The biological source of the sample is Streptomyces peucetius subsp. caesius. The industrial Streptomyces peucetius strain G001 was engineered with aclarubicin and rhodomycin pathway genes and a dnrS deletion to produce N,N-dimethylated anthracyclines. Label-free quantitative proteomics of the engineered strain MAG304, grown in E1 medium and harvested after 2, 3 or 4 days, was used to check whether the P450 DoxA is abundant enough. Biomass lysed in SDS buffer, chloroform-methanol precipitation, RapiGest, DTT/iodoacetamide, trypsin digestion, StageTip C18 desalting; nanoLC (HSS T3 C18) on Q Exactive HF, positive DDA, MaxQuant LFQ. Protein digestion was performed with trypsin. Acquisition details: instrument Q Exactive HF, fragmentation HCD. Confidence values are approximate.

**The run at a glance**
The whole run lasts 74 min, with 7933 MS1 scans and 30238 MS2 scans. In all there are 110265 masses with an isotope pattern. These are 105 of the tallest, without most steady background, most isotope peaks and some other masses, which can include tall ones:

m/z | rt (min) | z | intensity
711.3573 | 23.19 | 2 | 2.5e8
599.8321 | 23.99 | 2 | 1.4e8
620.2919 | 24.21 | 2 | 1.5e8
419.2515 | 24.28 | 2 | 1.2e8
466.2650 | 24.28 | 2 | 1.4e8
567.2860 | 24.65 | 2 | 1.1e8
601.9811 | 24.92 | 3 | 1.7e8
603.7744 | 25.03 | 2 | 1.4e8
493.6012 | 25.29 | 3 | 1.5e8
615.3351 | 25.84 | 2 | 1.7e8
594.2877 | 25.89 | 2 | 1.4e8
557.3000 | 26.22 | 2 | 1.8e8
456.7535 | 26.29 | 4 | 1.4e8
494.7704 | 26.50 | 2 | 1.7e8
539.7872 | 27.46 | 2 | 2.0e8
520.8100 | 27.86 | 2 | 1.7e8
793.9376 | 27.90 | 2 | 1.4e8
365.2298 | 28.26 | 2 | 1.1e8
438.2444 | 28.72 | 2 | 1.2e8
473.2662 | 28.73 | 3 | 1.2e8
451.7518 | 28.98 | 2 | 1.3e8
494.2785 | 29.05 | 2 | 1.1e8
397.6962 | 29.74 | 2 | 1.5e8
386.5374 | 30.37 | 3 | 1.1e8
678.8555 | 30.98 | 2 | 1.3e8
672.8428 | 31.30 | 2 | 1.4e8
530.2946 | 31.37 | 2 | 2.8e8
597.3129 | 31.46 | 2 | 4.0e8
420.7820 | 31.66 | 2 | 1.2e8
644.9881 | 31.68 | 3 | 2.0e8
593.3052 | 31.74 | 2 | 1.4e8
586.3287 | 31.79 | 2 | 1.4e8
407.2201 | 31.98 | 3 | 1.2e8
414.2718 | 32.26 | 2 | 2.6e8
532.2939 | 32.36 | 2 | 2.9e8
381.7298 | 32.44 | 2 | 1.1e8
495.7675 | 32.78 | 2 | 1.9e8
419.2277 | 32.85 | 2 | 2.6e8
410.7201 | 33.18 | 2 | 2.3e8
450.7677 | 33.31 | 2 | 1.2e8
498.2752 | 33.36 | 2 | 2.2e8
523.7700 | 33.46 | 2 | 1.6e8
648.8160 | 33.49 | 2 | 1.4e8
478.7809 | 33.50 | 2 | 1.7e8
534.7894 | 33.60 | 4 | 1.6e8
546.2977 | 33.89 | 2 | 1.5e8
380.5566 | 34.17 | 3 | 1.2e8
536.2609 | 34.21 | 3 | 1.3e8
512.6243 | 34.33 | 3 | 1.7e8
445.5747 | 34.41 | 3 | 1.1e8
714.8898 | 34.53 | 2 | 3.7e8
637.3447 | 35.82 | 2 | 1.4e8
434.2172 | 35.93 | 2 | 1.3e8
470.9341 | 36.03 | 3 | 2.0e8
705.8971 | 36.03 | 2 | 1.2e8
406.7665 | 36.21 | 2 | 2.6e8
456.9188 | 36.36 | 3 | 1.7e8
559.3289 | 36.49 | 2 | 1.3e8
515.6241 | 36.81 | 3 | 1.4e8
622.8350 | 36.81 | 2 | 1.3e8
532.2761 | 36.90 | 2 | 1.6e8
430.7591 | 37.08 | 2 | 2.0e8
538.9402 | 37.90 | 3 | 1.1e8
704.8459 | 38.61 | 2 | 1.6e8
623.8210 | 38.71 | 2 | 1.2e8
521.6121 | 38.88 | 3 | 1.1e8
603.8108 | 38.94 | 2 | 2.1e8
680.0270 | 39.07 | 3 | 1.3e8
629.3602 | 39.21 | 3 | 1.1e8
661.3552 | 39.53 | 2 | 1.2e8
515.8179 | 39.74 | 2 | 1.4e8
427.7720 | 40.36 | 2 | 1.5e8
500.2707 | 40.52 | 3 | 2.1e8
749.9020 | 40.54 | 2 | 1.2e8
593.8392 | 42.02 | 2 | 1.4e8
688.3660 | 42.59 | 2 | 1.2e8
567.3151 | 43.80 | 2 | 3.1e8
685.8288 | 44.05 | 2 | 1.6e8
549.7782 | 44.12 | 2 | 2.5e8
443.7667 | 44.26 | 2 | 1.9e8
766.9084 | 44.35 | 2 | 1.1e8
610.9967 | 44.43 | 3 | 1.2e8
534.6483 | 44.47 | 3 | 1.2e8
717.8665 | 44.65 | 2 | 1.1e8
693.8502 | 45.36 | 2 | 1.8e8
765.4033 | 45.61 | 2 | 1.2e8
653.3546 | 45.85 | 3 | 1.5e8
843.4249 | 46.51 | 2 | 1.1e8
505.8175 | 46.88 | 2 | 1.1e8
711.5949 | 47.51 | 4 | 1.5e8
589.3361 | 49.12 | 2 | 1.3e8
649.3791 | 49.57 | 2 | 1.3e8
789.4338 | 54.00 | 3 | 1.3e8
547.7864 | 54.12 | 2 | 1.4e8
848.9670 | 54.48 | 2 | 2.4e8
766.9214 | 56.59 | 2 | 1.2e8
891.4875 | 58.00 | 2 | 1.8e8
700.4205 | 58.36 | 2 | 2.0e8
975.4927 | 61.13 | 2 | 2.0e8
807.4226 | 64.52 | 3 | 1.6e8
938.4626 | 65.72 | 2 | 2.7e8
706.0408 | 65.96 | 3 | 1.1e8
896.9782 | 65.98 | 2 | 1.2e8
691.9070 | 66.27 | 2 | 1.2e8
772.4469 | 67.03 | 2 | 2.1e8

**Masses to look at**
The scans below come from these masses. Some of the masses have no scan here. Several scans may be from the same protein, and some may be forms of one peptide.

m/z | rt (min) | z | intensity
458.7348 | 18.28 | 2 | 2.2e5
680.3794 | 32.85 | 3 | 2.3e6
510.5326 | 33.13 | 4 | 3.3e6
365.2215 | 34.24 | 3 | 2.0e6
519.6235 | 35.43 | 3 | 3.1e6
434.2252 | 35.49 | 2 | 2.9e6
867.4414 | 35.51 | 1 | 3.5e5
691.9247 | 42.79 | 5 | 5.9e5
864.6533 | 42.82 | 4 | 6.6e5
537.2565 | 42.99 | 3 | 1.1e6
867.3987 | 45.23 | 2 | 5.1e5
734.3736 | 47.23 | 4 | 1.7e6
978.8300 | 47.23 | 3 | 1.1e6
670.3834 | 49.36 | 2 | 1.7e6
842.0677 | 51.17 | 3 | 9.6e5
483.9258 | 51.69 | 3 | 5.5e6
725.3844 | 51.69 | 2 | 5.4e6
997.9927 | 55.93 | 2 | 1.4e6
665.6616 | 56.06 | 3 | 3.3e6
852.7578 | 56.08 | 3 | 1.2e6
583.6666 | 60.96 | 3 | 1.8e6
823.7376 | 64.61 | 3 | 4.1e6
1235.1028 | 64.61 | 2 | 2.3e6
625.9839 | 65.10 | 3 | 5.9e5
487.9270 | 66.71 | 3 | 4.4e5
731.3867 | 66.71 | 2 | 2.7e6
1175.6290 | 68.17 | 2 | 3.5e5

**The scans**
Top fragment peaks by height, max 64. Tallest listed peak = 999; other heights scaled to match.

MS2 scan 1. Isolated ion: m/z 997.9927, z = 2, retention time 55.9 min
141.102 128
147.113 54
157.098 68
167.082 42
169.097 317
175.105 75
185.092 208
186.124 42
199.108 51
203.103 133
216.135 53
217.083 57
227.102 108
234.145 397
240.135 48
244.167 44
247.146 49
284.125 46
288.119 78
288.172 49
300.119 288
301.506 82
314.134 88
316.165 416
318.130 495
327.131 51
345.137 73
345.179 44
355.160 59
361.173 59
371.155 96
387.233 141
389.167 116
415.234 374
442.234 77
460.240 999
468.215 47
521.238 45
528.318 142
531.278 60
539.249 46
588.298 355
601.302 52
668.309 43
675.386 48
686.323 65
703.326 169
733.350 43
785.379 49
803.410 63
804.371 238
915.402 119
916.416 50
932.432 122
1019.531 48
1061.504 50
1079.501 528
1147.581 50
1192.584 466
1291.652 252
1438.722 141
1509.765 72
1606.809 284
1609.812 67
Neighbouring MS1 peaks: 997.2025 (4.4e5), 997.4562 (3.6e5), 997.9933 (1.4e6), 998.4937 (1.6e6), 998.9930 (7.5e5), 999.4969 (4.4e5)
Best hit: TTDAPAFVIFQTDGAPESK (almost certain, 99%)
Assignments:
141.102,int(AP-CO)
147.113,y1+
169.097,int(AP)
175.105,a2+
185.092,b2-H2O+
199.108,int(PE-CO)
203.103,b2+
216.135,y2-H2O+
217.083,int(TD)
227.102,int(PE)
234.145,y2+
240.135,int(APA)
247.146,int(FV)
284.125,int(DAP)
288.119,int(TDA)
300.119,b3-H2O+
314.134,int(PES)
316.165,int(PAF)
318.130,b3+
345.179,y3-H2O+
355.160,int(DAPA)
361.173,a4+
371.155,b4-H2O+
389.167,b4+
415.234,int(PAFV)
442.234,y4-H2O+
460.240,y4+
528.318,int(PAFVI)
531.278,y5+
539.249,b6-H2O+
588.298,y6+
675.386,int(PAFVIF)
703.326,y7+
785.379,b8-H2O+
804.371,y8+
915.402,y9-NH3+
932.432,y9+
1079.501,y10+
1192.584,y11+
1291.652,y12+
1438.722,y13+
1509.765,y14+
1606.809,y15+

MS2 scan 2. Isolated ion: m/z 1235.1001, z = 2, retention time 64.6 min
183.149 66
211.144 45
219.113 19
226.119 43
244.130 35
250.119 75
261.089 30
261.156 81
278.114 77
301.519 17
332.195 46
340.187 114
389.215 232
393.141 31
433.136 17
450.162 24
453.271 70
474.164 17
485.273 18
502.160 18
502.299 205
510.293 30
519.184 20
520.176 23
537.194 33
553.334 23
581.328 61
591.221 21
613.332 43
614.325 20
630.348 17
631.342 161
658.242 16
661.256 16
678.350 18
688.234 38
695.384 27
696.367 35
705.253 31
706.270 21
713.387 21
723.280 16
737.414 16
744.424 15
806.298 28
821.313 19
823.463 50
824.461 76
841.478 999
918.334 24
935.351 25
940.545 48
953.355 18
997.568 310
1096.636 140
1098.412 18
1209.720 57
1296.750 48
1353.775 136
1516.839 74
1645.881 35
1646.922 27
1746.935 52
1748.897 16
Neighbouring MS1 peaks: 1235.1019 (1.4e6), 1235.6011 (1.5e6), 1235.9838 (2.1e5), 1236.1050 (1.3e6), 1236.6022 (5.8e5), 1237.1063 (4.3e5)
Best hit: NYDGSWTEYGSLVGVPIELGANK (almost certain, 99%)
Source protein: Sulfurtransferase (OGH68_16885, A0ABY6I7M7)
Assignments:
183.149,int(PI-CO)
211.144,int(PI)
244.130,y2-NH3+
250.119,a2+
261.089,b2-NH3+
261.156,y2+
278.114,b2+
332.195,y3+
340.187,int(PIE)
389.215,y4+
393.141,b3+
433.136,b4-NH3+
450.162,b4+
453.271,int(PIEL)
485.273,y5-NH3+
502.299,y5+
510.293,int(PIELG)
519.184,b5-H2O+
537.194,b5+
581.328,int(PIELGA)
613.332,y6-H2O+
631.342,y6+
723.280,b6+
744.424,y7+
823.463,y8-H2O+
841.478,y8+
935.351,b8-H2O+
940.545,y9+
997.568,y10+
1096.636,y11+
1098.412,b9-H2O+
1209.720,y12+
1296.750,y13+
1353.775,y14+
1516.839,y15+
1645.881,y16+
1746.935,y17+

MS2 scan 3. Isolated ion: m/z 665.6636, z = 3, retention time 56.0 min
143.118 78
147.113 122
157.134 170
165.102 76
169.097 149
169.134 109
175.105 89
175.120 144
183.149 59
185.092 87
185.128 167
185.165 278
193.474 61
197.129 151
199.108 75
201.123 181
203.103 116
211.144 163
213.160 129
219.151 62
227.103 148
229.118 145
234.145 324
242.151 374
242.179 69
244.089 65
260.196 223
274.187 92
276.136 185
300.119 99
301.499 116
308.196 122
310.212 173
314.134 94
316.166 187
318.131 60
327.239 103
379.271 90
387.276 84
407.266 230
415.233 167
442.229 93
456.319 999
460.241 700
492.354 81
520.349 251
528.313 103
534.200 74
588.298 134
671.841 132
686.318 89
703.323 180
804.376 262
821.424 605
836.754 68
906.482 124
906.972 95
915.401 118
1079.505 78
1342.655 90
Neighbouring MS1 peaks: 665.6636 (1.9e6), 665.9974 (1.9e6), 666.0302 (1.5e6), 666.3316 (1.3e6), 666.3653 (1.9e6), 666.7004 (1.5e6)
Same neutral mass as scan 1, at another charge and at about the same time. Shared peaks include scan 1's b3+, y1+, y2+, y4+, y6+, y7+, y8+ and y10+.
Best hit: TTDAPAFVIFQTDGAPESK (almost certain, 99%)
Assignments:
147.113,y1+
175.105,a2+
185.092,b2-H2O+
203.103,b2+
234.145,y2+
300.119,b3-H2O+
314.134,int(PES)
316.166,int(PAF)
318.131,b3+
415.233,int(PAFV)
442.229,y4-H2O+
460.241,y4+
588.298,y6+
686.318,b7-H2O+
703.323,y7+
804.376,y8+
915.401,y9-NH3+
1079.505,y10+

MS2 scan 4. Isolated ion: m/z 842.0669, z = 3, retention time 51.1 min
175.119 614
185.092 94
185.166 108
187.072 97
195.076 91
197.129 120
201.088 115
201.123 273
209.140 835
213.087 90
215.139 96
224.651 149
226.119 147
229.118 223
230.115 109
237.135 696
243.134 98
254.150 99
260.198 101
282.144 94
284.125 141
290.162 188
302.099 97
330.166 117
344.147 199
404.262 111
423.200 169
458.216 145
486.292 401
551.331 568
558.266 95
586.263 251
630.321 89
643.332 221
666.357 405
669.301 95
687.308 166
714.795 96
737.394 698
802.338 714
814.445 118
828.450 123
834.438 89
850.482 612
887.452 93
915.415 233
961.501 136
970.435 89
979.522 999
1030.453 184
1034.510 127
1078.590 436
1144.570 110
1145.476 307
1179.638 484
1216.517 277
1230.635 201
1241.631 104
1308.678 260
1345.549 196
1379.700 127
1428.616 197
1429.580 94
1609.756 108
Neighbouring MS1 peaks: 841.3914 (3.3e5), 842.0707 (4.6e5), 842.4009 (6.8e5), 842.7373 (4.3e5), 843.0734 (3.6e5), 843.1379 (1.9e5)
Best hit: HVADYTDLDDAETVELADFTKR (almost certain, 99%)
Assignments:
175.119,y1+
187.072,int(AD)
201.088,int(AE)
201.123,int(TV)
209.140,a2+
215.139,int(EL-CO)
229.118,int(DL)
237.135,b2+
243.134,int(EL)
290.162,b3-H2O+
302.099,int(DDA)
330.166,int(TDL)
344.147,int(DLD)
404.262,y3+
423.200,b4+
458.216,b8++
551.331,y4+
558.266,a5+
586.263,b5+
666.357,y5+
669.301,b6-H2O+
687.308,b6+
714.795,b13-H2O++
737.394,y6+
802.338,b7+
850.482,y7+
915.415,b8+
961.501,y8-H2O+
979.522,y8+
1030.453,b9+
1078.590,y9+
1145.476,b10+
1179.638,y10+
1216.517,b11+
1308.678,y11+
1345.549,b12+
1609.756,y14+

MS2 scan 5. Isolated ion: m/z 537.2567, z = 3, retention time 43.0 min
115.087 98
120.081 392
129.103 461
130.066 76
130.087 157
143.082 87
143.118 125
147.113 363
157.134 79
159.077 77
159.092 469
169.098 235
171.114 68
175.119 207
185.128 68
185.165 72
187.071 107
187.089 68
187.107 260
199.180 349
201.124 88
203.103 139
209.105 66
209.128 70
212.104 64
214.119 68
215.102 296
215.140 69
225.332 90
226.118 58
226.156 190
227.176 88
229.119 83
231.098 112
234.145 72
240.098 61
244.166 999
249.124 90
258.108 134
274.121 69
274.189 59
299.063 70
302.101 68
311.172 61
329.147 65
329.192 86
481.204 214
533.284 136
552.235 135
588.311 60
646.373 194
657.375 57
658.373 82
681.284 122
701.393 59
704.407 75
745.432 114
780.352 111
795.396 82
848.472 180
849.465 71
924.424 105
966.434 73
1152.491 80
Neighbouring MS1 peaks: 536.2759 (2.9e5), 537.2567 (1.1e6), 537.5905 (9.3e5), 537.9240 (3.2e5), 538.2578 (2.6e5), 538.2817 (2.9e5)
Best hit: VDADWVEAHIDDPK (more likely than not, 80%)
Source protein: Sulfurtransferase (OGH68_16885, A0ABY6I7M7), if the peptide is right
Assignments:
129.103,y1-H2O+
130.087,y1-NH3+
147.113,y1+
159.092,imm. W
187.107,a2+
215.102,b2+
226.156,y2-H2O+
244.166,y2+
481.204,int(HIDD)
795.396,y7+
924.424,y8+

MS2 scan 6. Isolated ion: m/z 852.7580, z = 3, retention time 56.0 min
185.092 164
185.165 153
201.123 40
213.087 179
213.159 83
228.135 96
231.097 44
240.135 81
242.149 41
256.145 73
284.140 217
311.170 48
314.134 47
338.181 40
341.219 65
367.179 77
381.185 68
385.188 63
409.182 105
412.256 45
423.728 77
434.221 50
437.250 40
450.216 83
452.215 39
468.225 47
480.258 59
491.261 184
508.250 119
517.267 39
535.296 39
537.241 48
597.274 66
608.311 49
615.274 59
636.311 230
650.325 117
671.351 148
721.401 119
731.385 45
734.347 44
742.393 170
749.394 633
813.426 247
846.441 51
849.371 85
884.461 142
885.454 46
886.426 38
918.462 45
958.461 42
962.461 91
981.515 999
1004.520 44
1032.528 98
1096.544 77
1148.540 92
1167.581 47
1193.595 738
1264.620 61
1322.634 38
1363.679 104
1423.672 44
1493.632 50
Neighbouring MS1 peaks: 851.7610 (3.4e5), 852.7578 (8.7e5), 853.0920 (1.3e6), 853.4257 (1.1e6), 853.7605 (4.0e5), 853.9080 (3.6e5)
Best hit: VDGHVGALPWTTEPDPAAAYAVYR (almost certain, 99%)
Assignments:
185.092,int(PD-CO)
213.087,int(PD)
228.135,int(VGA)
231.097,int(TE)
240.135,int(PAA)
242.149,int(GAL)
256.145,int(PW-CO)
284.140,int(PW)
311.170,int(PAAA)
338.181,y2+
341.219,int(VGAL)
367.179,int(PWT-H2O)
381.185,a4+
385.188,int(PWT)
409.182,b4+
423.728,b9++
434.221,y8-NH3++
437.250,y3+
452.215,int(PDPAA)
480.258,a5+
491.261,y9++
508.250,b5+
608.311,a7+
615.274,int(PWTTE)
636.311,b7+
671.351,y5+
721.401,a8+
731.385,b8-H2O+
742.393,y6+
749.394,b8+
813.426,y7+
846.441,b9+
884.461,y8+
981.515,y9+
1032.528,b10+
1096.544,y10+
1193.595,y11+
1322.634,y12+
1363.679,b13+
1423.672,y13+

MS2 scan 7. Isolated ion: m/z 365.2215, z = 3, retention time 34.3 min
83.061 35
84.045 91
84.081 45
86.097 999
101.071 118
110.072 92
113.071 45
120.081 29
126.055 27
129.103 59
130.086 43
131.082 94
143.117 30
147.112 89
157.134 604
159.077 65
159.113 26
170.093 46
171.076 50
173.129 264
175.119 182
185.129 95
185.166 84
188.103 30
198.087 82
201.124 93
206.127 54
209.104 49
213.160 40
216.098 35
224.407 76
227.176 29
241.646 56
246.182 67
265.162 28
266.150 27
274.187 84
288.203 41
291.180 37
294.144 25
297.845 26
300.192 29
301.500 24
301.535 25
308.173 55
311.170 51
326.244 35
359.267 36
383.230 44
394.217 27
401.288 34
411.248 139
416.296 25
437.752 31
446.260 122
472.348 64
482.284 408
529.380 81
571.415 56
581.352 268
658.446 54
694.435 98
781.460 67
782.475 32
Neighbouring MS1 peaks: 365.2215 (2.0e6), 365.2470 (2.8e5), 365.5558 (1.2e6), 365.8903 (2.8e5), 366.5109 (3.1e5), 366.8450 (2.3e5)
Best hit: ALQSLVAHVR (almost certain, 99%)
Source protein: DUF5063 domain-containing protein (OGH68_19845, A0ABY6I9V6)
Assignments:
84.045,imm. Q-NH3
86.097,imm. L/I
101.071,imm. Q
110.072,imm. H
157.134,a2+
173.129,int(SL-CO)
175.119,y1+
185.129,b2+
185.166,int(LV-CO)
188.103,int(QS-CO)
198.087,int(QS-H2O)
201.124,int(SL)
206.127,y3++
209.104,int(AH)
213.160,int(LV)
216.098,int(QS)
241.646,y4++
274.187,y2+
291.180,y5++
300.192,int(SLV)
308.173,int(VAH)
394.217,y3-NH3+
411.248,y3+
446.260,y8-H2O++
482.284,y4+
581.352,y5+
694.435,y6+

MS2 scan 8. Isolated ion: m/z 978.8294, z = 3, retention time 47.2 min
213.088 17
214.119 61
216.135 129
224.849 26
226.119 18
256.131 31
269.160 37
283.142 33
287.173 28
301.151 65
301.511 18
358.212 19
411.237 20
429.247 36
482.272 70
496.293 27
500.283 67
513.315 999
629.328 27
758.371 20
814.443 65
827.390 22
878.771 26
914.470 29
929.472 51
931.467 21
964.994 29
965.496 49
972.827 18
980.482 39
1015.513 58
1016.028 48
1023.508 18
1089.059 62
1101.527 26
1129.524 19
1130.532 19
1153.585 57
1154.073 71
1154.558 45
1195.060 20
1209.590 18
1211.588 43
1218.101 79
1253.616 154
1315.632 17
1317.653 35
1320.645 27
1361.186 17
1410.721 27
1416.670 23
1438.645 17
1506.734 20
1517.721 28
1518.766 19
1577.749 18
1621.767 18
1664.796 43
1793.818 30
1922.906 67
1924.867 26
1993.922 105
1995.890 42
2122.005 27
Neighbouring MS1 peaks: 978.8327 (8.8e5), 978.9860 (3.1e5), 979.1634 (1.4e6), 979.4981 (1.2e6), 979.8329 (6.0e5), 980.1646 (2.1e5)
Best hit: AAASKAEEFTTGGFRPVIGDDSVDPAAVR (almost certain, 99%)
Assignments:
213.088,int(DP)
214.119,b3+
216.135,int(SK)
269.160,int(ASK-H2O)
283.142,b4-H2O+
287.173,int(ASK)
301.151,b4+
411.237,b5-H2O+
429.247,b5+
482.272,b6-H2O+
496.293,y5-NH3+
500.283,b6+
513.315,y5+
629.328,b7+
758.371,b8+
814.443,y8+
914.470,y18++
929.472,y9+
931.467,y27+++
964.994,y19++
965.496,y19++ iso1
972.827,precursor-H2O+++
1015.513,y20++
1089.059,y21++
1101.527,y11+
1153.585,y22++
1154.073,b23++
1209.590,y23-NH3++
1211.588,b24++
1218.101,y23++
1253.616,y24++
1317.653,y25++
1361.186,y26++
1410.721,y14+
1506.734,b15-H2O+

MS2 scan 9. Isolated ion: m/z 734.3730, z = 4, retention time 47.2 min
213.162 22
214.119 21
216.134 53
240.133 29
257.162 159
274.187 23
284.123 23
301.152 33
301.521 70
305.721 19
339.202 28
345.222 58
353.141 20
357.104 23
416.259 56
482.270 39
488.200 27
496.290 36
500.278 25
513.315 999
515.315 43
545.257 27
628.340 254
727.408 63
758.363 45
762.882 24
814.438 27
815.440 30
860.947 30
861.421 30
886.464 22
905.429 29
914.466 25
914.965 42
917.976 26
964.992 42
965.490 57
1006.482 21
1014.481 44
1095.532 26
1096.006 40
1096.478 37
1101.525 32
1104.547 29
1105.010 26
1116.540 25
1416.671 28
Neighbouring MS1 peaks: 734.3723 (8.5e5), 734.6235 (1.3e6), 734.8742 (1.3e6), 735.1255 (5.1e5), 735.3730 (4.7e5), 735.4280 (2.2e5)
The same neutral mass as scan 8, at another charge and at about the same time. Recurring here: that scan's b4+, b6+, b8+, y5+, y8+, y11+, y18++ and y19++.
Best hit: AAASKAEEFTTGGFRPVIGDDSVDPAAVR (almost certain, 99%)
Assignments:
214.119,b3+
216.134,int(SK)
240.133,int(PAA)
257.162,y5++
274.187,y2+
284.123,int(DPA)
301.152,b4+
339.202,int(PAAV)
345.222,y3+
416.259,y4+
482.270,b6-H2O+
496.290,y5-NH3+
500.278,b6+
513.315,y5+
545.257,b11-H2O++
628.340,y6+
727.408,y7+
758.363,b8+
762.882,b15++
814.438,y8+
860.947,b17++
905.429,b9+
914.466,y18++
914.965,y18++ iso1
964.992,y19++
965.490,y19++ iso1
1006.482,b10+
1095.532,b22-H2O++
1096.006,b22-NH3++
1101.525,y11+
1104.547,b22++

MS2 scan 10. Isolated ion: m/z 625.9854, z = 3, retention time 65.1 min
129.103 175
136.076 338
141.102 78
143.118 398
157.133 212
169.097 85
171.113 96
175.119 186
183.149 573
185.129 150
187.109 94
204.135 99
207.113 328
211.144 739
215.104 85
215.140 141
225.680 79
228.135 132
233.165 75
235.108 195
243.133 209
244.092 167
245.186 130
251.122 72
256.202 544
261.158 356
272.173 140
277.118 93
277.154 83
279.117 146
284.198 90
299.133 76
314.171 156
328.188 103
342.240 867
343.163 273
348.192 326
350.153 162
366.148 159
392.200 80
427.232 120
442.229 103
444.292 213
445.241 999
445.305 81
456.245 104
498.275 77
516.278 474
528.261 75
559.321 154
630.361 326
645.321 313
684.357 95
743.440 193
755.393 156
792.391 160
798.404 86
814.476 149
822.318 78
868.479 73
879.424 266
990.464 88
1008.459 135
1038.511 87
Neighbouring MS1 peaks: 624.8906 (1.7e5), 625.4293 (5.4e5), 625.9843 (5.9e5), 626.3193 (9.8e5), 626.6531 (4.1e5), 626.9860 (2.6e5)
Best hit: VQDVLEALESFEAPSGGK (almost certain, 99%)
Assignments:
129.103,y1-H2O+
187.109,y2-NH3+
204.135,y2+
228.135,b2+
261.158,y3+
299.133,int(PSGG)
314.171,int(LEA)
328.188,int(DVL)
343.163,b3+
348.192,y4+
427.232,y5-H2O+
442.229,b4+
445.241,y5+
456.245,int(QDVL)
498.275,y6-H2O+
516.278,y6+
645.321,y7+
684.357,b6+
755.393,b7+
792.391,y8+
868.479,b8+
879.424,y9+
990.464,y10-H2O+
1008.459,y10+

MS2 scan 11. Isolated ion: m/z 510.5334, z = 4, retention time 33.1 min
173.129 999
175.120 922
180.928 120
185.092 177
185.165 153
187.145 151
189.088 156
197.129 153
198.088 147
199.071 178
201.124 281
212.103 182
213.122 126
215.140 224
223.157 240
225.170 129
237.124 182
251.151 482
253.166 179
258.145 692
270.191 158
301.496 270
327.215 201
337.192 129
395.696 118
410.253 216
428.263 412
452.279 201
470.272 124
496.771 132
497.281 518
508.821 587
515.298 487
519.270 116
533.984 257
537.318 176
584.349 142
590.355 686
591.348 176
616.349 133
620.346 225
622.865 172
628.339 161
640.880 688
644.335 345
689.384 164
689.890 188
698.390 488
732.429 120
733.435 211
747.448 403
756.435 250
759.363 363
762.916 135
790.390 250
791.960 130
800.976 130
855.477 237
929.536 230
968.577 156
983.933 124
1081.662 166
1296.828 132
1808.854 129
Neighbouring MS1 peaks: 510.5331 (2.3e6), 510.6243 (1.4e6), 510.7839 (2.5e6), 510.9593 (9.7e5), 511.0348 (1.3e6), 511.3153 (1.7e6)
Best hit: RIGTSEDTYIRPLAYKR (almost certain, 99%)
Assignments:
175.120,y1+
189.088,int(TS)
253.166,b2-NH3+
270.191,b2+
327.215,b3+
410.253,b4-H2O+
428.263,b4+
452.279,y7++
497.281,b5-H2O+
508.821,y8++
515.298,b5+
537.318,y4+
590.355,y9++
628.339,y16+++
640.880,y10++
644.335,b6+
689.384,y11-H2O++
689.890,y11-H2O++ iso1
698.390,y11++
747.448,y6+
759.363,b7+
762.916,y12++

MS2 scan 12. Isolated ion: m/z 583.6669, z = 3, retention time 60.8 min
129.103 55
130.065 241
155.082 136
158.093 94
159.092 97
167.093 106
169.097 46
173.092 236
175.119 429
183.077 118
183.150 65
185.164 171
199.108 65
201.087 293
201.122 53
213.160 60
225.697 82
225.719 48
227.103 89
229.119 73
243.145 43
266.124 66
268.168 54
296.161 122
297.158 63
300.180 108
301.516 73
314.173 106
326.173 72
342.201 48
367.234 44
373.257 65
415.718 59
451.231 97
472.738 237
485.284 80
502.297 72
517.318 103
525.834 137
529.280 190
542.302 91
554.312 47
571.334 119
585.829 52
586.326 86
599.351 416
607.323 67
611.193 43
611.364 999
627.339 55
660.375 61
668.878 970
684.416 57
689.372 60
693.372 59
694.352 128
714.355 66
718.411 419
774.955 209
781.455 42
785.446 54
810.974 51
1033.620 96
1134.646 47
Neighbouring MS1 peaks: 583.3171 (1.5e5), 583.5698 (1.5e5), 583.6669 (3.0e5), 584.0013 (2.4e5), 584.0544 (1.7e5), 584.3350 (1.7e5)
Best hit: EALVDGNPIRIPWIR (almost certain, 99%)
Assignments:
158.093,y1-NH3+
159.092,imm. W
173.092,a2+
175.119,y1+
183.077,b2-H2O+
185.164,int(LV-CO)
201.087,b2+
213.160,int(LV)
296.161,b3-H2O+
314.173,b3+
517.318,y8-NH3++
525.834,y8++
554.312,y4-NH3+
571.334,y4+
611.364,y10++
668.878,y11++
684.416,y5+
718.411,y12++
774.955,y13++
1033.620,y8-NH3+

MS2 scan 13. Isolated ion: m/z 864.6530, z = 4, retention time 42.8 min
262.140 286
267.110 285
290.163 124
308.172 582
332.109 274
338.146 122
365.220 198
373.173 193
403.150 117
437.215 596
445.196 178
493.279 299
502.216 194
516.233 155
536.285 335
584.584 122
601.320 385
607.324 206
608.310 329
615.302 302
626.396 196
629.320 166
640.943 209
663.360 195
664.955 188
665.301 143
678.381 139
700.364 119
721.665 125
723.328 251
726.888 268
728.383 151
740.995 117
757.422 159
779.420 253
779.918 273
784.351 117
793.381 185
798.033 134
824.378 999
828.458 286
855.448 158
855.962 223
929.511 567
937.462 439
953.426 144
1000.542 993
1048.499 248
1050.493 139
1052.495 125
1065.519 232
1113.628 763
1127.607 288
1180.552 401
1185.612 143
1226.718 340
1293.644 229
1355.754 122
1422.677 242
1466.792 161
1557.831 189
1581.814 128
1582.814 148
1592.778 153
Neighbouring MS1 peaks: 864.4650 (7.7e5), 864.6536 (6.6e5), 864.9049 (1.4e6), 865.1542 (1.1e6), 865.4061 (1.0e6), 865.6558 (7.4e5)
Best hit: VAHEVAGEC[+57.0215]VKEC[+57.0215]EQHGIELDQLTDDQFAK (almost certain, 99%)
Assignments:
267.110,int(HE)
290.163,b3-H2O+
308.172,b3+
332.109,int(TDD)
338.146,int(AHE)
365.220,y3+
437.215,b4+
445.196,int(LTDD)
493.279,y4+
536.285,b5+
607.324,b6+
608.310,y5+
640.943,b17+++
721.665,b19+++
723.328,y6+
793.381,b8+
824.378,y7+
937.462,y8+
953.426,b9+
1048.499,y9-NH3+
1052.495,b10+
1065.519,y9+
1180.552,y10+
1293.644,y11+
1422.677,y12+
1592.778,y14+
Probable co-eluting peptide: AVSDELLATARPIEDK (2+), giving y2+ 262.140, b4+ 373.173, b5+ 502.216, y5+ 601.320, b6+ 615.302, b7+ 728.383, y6+ 757.422, y7+ 828.458, y8+ 929.511, y9+ 1000.542, y10+ 1113.628, b11+ 1127.607, y11+ 1226.718, y12+ 1355.754, b14+ 1466.792, b15+ 1581.814

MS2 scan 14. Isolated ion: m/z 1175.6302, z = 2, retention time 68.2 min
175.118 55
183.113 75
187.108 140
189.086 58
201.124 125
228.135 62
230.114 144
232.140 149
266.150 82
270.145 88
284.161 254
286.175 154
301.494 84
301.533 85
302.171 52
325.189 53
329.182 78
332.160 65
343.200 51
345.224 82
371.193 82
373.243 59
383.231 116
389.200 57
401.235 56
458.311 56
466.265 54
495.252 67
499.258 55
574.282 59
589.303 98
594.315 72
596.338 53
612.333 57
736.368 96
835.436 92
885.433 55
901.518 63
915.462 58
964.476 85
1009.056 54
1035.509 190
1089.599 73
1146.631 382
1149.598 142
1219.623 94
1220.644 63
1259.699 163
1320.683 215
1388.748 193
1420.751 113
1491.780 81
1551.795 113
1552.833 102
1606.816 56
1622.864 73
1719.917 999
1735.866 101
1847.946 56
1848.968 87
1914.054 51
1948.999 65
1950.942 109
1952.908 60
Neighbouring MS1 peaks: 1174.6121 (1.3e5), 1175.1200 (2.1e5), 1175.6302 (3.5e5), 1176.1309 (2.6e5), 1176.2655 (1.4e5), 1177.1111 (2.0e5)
Best hit: ISTVTQPAYEIGSTAMQLLLGR with an M+1 precursor (almost certain, 99%)
Assignments:
175.118,y1+
183.113,b2-H2O+
189.086,int(ST)
201.124,b2+
230.114,int(TQ)
232.140,y2+
284.161,b3-H2O+
302.171,b3+
329.182,int(VTQ)
332.160,int(PAY)
345.224,y3+
373.243,a4+
383.231,b4-H2O+
389.200,int(STVT)
401.235,b4+
458.311,y4+
574.282,int(PAYEI)
612.333,b6-H2O+
901.518,y8+
1089.599,y10+
1146.631,y11+
1259.699,y12+
1388.748,y13+
1551.795,y14+
1622.864,y15+
1719.917,y16+
1847.946,y17+
1948.999,y18+

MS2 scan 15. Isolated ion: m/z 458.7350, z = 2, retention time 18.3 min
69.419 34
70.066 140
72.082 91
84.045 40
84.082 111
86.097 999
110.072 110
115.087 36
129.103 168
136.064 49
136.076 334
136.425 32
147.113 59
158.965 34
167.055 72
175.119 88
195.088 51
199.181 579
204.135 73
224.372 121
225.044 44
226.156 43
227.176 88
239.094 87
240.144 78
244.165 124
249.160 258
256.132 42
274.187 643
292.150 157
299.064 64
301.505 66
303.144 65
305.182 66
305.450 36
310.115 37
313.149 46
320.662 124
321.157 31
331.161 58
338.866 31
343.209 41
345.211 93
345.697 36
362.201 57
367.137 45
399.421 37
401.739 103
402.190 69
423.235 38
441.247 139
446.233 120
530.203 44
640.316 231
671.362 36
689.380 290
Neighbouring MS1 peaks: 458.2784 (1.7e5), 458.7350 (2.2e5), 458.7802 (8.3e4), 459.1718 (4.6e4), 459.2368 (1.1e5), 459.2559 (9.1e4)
Best hit: LYGHGDVR (almost certain, 98%)
Source protein: Sulfurtransferase (OGH68_16885, A0ABY6I7M7)
Assignments:
72.082,imm. V
86.097,imm. L/I
110.072,imm. H
136.076,imm. Y
175.119,y1+
195.088,int(GH)
249.160,a2+
274.187,y2+
292.150,y5++
310.115,int(HGD)
320.662,y6++
367.137,int(GHGD)
402.190,y7++
446.233,y4+
640.316,y6+

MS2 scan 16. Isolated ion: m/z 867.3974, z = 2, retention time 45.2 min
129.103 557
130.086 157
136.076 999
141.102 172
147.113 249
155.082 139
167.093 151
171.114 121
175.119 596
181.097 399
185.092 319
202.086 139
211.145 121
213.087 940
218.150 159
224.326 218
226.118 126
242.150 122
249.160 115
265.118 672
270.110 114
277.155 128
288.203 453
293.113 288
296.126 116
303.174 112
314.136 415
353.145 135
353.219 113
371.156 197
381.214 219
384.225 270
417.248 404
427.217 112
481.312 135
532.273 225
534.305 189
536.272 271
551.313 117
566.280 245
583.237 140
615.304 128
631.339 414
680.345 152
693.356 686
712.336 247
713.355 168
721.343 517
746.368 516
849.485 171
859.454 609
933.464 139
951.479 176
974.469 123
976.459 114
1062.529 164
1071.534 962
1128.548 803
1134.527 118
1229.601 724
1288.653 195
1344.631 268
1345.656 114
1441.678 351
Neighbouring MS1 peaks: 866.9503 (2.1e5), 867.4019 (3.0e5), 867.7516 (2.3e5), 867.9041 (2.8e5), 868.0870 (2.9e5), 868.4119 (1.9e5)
Best hit: YEPDTGPDLDVDELR (almost certain, 99%)
Source protein: DUF5063 domain-containing protein (OGH68_19845, A0ABY6I9V6)
Assignments:
136.076,imm. Y
155.082,int(GP)
175.119,y1+
185.092,int(PD-CO)
213.087,int(PD)
265.118,a2+
270.110,int(GPD)
288.203,y2+
293.113,b2+
296.126,int(PDT-H2O)
314.136,int(PDT)
371.156,int(PDTG)
417.248,y3+
532.273,y4+
536.272,y9++
583.237,int(PDTGPD)
615.304,y11++
631.339,y5+
712.336,y13-H2O++
721.343,y13++
746.368,y6+
859.454,y7+
974.469,y8+
1071.534,y9+
1128.548,y10+
1229.601,y11+
1344.631,y12+
1441.678,y13+

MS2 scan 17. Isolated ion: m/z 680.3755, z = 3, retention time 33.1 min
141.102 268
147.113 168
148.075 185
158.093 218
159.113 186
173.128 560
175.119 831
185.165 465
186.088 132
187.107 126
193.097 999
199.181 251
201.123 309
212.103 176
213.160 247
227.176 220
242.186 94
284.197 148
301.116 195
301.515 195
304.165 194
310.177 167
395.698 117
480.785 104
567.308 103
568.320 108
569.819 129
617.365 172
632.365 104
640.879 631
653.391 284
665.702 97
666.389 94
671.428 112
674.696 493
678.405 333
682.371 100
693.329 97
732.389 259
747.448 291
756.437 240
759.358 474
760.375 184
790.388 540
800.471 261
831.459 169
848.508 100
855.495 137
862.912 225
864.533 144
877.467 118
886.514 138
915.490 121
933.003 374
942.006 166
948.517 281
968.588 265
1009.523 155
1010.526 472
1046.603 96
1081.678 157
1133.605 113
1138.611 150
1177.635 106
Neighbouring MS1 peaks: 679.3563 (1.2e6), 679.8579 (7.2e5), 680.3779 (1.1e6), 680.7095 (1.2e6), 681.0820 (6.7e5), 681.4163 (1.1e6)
Same neutral mass as scan 11, in a different charge state and at about the same time. Recurring here: scan 11's b7+, y1+, y6+ and y10++.
Best hit: RIGTSEDTYIRPLAYKR (highly likely, 90%)
Assignments:
158.093,y1-NH3+
175.119,y1+
632.365,y10-NH3++
640.879,y10++
674.696,precursor-NH3+++
747.448,y6+
759.358,b7+
933.003,b16++
942.006,y16++

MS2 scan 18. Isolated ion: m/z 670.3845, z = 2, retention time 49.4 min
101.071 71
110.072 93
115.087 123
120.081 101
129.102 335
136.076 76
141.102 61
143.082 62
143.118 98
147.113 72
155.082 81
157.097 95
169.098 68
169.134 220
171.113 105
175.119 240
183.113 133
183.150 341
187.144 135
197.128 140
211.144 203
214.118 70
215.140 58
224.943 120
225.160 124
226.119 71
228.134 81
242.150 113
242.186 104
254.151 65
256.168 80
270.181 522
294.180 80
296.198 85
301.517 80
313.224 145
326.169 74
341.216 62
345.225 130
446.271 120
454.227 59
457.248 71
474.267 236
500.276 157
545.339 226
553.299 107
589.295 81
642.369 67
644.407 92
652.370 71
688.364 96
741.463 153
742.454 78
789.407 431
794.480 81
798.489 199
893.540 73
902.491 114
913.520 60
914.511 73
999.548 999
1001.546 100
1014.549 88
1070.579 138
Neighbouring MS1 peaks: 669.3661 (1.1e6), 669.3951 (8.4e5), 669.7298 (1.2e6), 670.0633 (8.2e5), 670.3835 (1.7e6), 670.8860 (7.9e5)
Best hit: VGLAPITVDEGLR (almost certain, 99%)
Assignments:
129.102,a2+
141.102,int(AP-CO)
143.118,int(GL-CO)
157.097,b2+
169.098,int(AP)
171.113,int(GL)
175.119,y1+
183.150,int(PI-CO)
187.144,int(IT-CO)
197.128,int(IT-H2O)
211.144,int(PI)
215.140,int(IT)
242.150,int(GLA)
242.186,a3+
270.181,b3+
313.224,a4+
341.216,b4+
345.225,y3+
474.267,y4+
500.276,y9++
589.295,y5+
688.364,y6+
789.407,y7+
902.491,y8+
999.548,y9+
1070.579,y10+

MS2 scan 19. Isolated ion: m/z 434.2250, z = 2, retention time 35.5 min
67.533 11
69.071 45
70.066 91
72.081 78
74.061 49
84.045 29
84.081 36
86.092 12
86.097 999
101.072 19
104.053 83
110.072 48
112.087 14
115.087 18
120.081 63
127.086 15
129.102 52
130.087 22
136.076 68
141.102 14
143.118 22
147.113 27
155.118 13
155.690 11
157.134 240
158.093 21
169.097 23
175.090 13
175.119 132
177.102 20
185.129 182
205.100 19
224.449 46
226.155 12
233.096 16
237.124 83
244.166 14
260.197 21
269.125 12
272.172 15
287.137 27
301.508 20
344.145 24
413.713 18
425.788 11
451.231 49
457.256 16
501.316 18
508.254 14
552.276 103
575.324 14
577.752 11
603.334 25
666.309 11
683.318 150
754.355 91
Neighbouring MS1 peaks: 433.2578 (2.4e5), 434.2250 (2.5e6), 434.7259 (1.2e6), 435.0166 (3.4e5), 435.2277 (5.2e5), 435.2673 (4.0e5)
Best hit: IAMTFER (almost certain, 99%)
Assignments:
74.061,imm. T
84.045,imm. E-H2O
86.097,imm. L/I
104.053,imm. M
112.087,imm. R-NH3
120.081,imm. F
157.134,a2+
158.093,y1-NH3+
175.119,y1+
185.129,b2+
205.100,int(MT-CO)
233.096,int(MT)
287.137,y2-NH3+
451.231,y3+
552.276,y4+
683.318,y5+
754.355,y6+

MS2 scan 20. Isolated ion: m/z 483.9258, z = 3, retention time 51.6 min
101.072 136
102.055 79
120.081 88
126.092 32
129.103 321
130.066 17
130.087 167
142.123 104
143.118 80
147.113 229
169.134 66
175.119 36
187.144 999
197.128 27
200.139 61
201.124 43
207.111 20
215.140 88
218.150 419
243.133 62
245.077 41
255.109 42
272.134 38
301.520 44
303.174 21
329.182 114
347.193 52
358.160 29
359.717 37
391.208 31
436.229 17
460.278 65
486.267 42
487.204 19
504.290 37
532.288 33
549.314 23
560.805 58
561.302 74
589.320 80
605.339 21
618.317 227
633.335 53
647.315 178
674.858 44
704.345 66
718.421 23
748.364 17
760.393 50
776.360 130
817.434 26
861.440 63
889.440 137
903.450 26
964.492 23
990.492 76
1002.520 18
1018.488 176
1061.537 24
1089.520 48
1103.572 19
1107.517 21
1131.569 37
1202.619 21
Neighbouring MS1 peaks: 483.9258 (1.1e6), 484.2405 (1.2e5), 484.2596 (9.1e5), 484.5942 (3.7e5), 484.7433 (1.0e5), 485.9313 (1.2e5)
Best hit: TIDRFLDELEAK (almost certain, 99%)
Assignments:
102.055,imm. E
120.081,imm. F
129.103,y1-H2O+
130.087,y1-NH3+
147.113,y1+
187.144,a2+
197.128,b2-H2O+
200.139,y2-H2O+
201.124,y2-NH3+
215.140,b2+
218.150,y2+
243.133,int(EL)
245.077,int(DE)
272.134,int(DR)
329.182,y3-H2O+
347.193,y3+
358.160,int(LDE)
460.278,y4+
486.267,b4+
487.204,int(DELE)
532.288,int(IDRF)
560.805,y9++
561.302,y9++ iso1
589.320,y5+
605.339,a5+
618.317,y10++
633.335,b5+
674.858,y11++
704.345,y6+
817.434,y7+
861.440,b7+
964.492,y8+
990.492,b8+
1103.572,b9+

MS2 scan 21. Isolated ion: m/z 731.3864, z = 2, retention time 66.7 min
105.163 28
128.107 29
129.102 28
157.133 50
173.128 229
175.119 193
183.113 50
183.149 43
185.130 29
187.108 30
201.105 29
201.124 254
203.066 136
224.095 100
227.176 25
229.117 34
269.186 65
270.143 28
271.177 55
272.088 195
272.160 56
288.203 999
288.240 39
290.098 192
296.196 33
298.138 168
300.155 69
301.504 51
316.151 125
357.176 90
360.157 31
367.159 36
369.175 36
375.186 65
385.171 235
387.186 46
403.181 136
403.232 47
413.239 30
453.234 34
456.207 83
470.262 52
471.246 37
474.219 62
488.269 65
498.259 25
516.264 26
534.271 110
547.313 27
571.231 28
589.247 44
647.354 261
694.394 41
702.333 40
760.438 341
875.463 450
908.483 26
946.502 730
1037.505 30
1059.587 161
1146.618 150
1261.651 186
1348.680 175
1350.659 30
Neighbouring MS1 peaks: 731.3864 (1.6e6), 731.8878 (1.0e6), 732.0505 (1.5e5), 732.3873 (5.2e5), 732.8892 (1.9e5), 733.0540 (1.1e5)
Best hit: ISDSLADIIMDLR (almost certain, 99%)
Source protein: DUF5063 domain-containing protein (OGH68_19845, A0ABY6I9V6)
Assignments:
157.133,int(LA-CO)
173.128,a2+
175.119,y1+
183.113,b2-H2O+
185.130,int(LA)
201.124,b2+
203.066,int(SD)
227.176,int(II)
229.117,int(DI)
271.177,y2-NH3+
272.088,int(SDS-H2O)
272.160,int(SLA)
288.203,y2+
290.098,int(SDS)
298.138,b3-H2O+
300.155,int(LAD)
316.151,b3+
360.157,int(IMD)
375.186,a4+
385.171,b4-H2O+
387.186,int(DSLA)
403.181,b4+
403.232,y3+
413.239,int(LADI)
488.269,a5+
498.259,b5-H2O+
516.264,b5+
534.271,y4+
647.354,y5+
702.333,b7+
760.438,y6+
875.463,y7+
946.502,y8+
1059.587,y9+
1146.618,y10+
1261.651,y11+
1348.680,y12+

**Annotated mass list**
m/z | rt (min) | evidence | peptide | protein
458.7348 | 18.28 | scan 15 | LYGHGDVR | Sulfurtransferase (A0ABY6I7M7)
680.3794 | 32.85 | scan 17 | RIGTSEDTYIRPLAYKR | -
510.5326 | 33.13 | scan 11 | RIGTSEDTYIRPLAYKR | -
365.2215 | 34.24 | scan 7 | ALQSLVAHVR | DUF5063 domain-containing protein (A0ABY6I9V6)
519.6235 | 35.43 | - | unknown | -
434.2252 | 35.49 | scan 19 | IAMTFER | -
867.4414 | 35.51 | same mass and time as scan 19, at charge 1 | IAMTFER | -
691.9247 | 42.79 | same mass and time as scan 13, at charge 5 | VAHEVAGEC[+57.0215]VKEC[+57.0215]EQHGIELDQLTDDQFAK | -
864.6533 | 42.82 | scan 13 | VAHEVAGEC[+57.0215]VKEC[+57.0215]EQHGIELDQLTDDQFAK | -
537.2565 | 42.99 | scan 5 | VDADWVEAHIDDPK (uncertain) | Sulfurtransferase (A0ABY6I7M7), if the peptide is right
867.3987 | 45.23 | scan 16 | YEPDTGPDLDVDELR | DUF5063 domain-containing protein (A0ABY6I9V6)
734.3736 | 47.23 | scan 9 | AAASKAEEFTTGGFRPVIGDDSVDPAAVR | -
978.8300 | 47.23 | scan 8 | AAASKAEEFTTGGFRPVIGDDSVDPAAVR | -
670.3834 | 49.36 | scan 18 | VGLAPITVDEGLR | -
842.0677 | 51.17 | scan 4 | HVADYTDLDDAETVELADFTKR | -
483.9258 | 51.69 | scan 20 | TIDRFLDELEAK | -
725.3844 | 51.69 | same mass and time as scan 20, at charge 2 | TIDRFLDELEAK | -
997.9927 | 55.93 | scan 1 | TTDAPAFVIFQTDGAPESK | -
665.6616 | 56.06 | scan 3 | TTDAPAFVIFQTDGAPESK | -
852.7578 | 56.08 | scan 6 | VDGHVGALPWTTEPDPAAAYAVYR | -
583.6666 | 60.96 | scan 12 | EALVDGNPIRIPWIR | -
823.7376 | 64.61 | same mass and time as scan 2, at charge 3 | NYDGSWTEYGSLVGVPIELGANK | Sulfurtransferase (A0ABY6I7M7)
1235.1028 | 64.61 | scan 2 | NYDGSWTEYGSLVGVPIELGANK | Sulfurtransferase (A0ABY6I7M7)
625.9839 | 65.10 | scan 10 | VQDVLEALESFEAPSGGK | -
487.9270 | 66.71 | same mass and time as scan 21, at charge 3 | ISDSLADIIMDLR | DUF5063 domain-containing protein (A0ABY6I9V6)
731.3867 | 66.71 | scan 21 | ISDSLADIIMDLR | DUF5063 domain-containing protein (A0ABY6I9V6)
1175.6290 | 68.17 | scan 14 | ISTVTQPAYEIGSTAMQLLLGR with an M+1 precursor | -

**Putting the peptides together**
- Scans 2 and 15: 2 peptides of Sulfurtransferase (OGH68_16885, A0ABY6I7M7). These scans cover residues 100-107 and 257-279 of its 279 residues. Scan 5 may belong here too.
- Scans 7, 16 and 21: 3 peptides of DUF5063 domain-containing protein (OGH68_19845, A0ABY6I9V6). These scans cover residues 73-87, 118-130 and 166-175 of its 219 residues.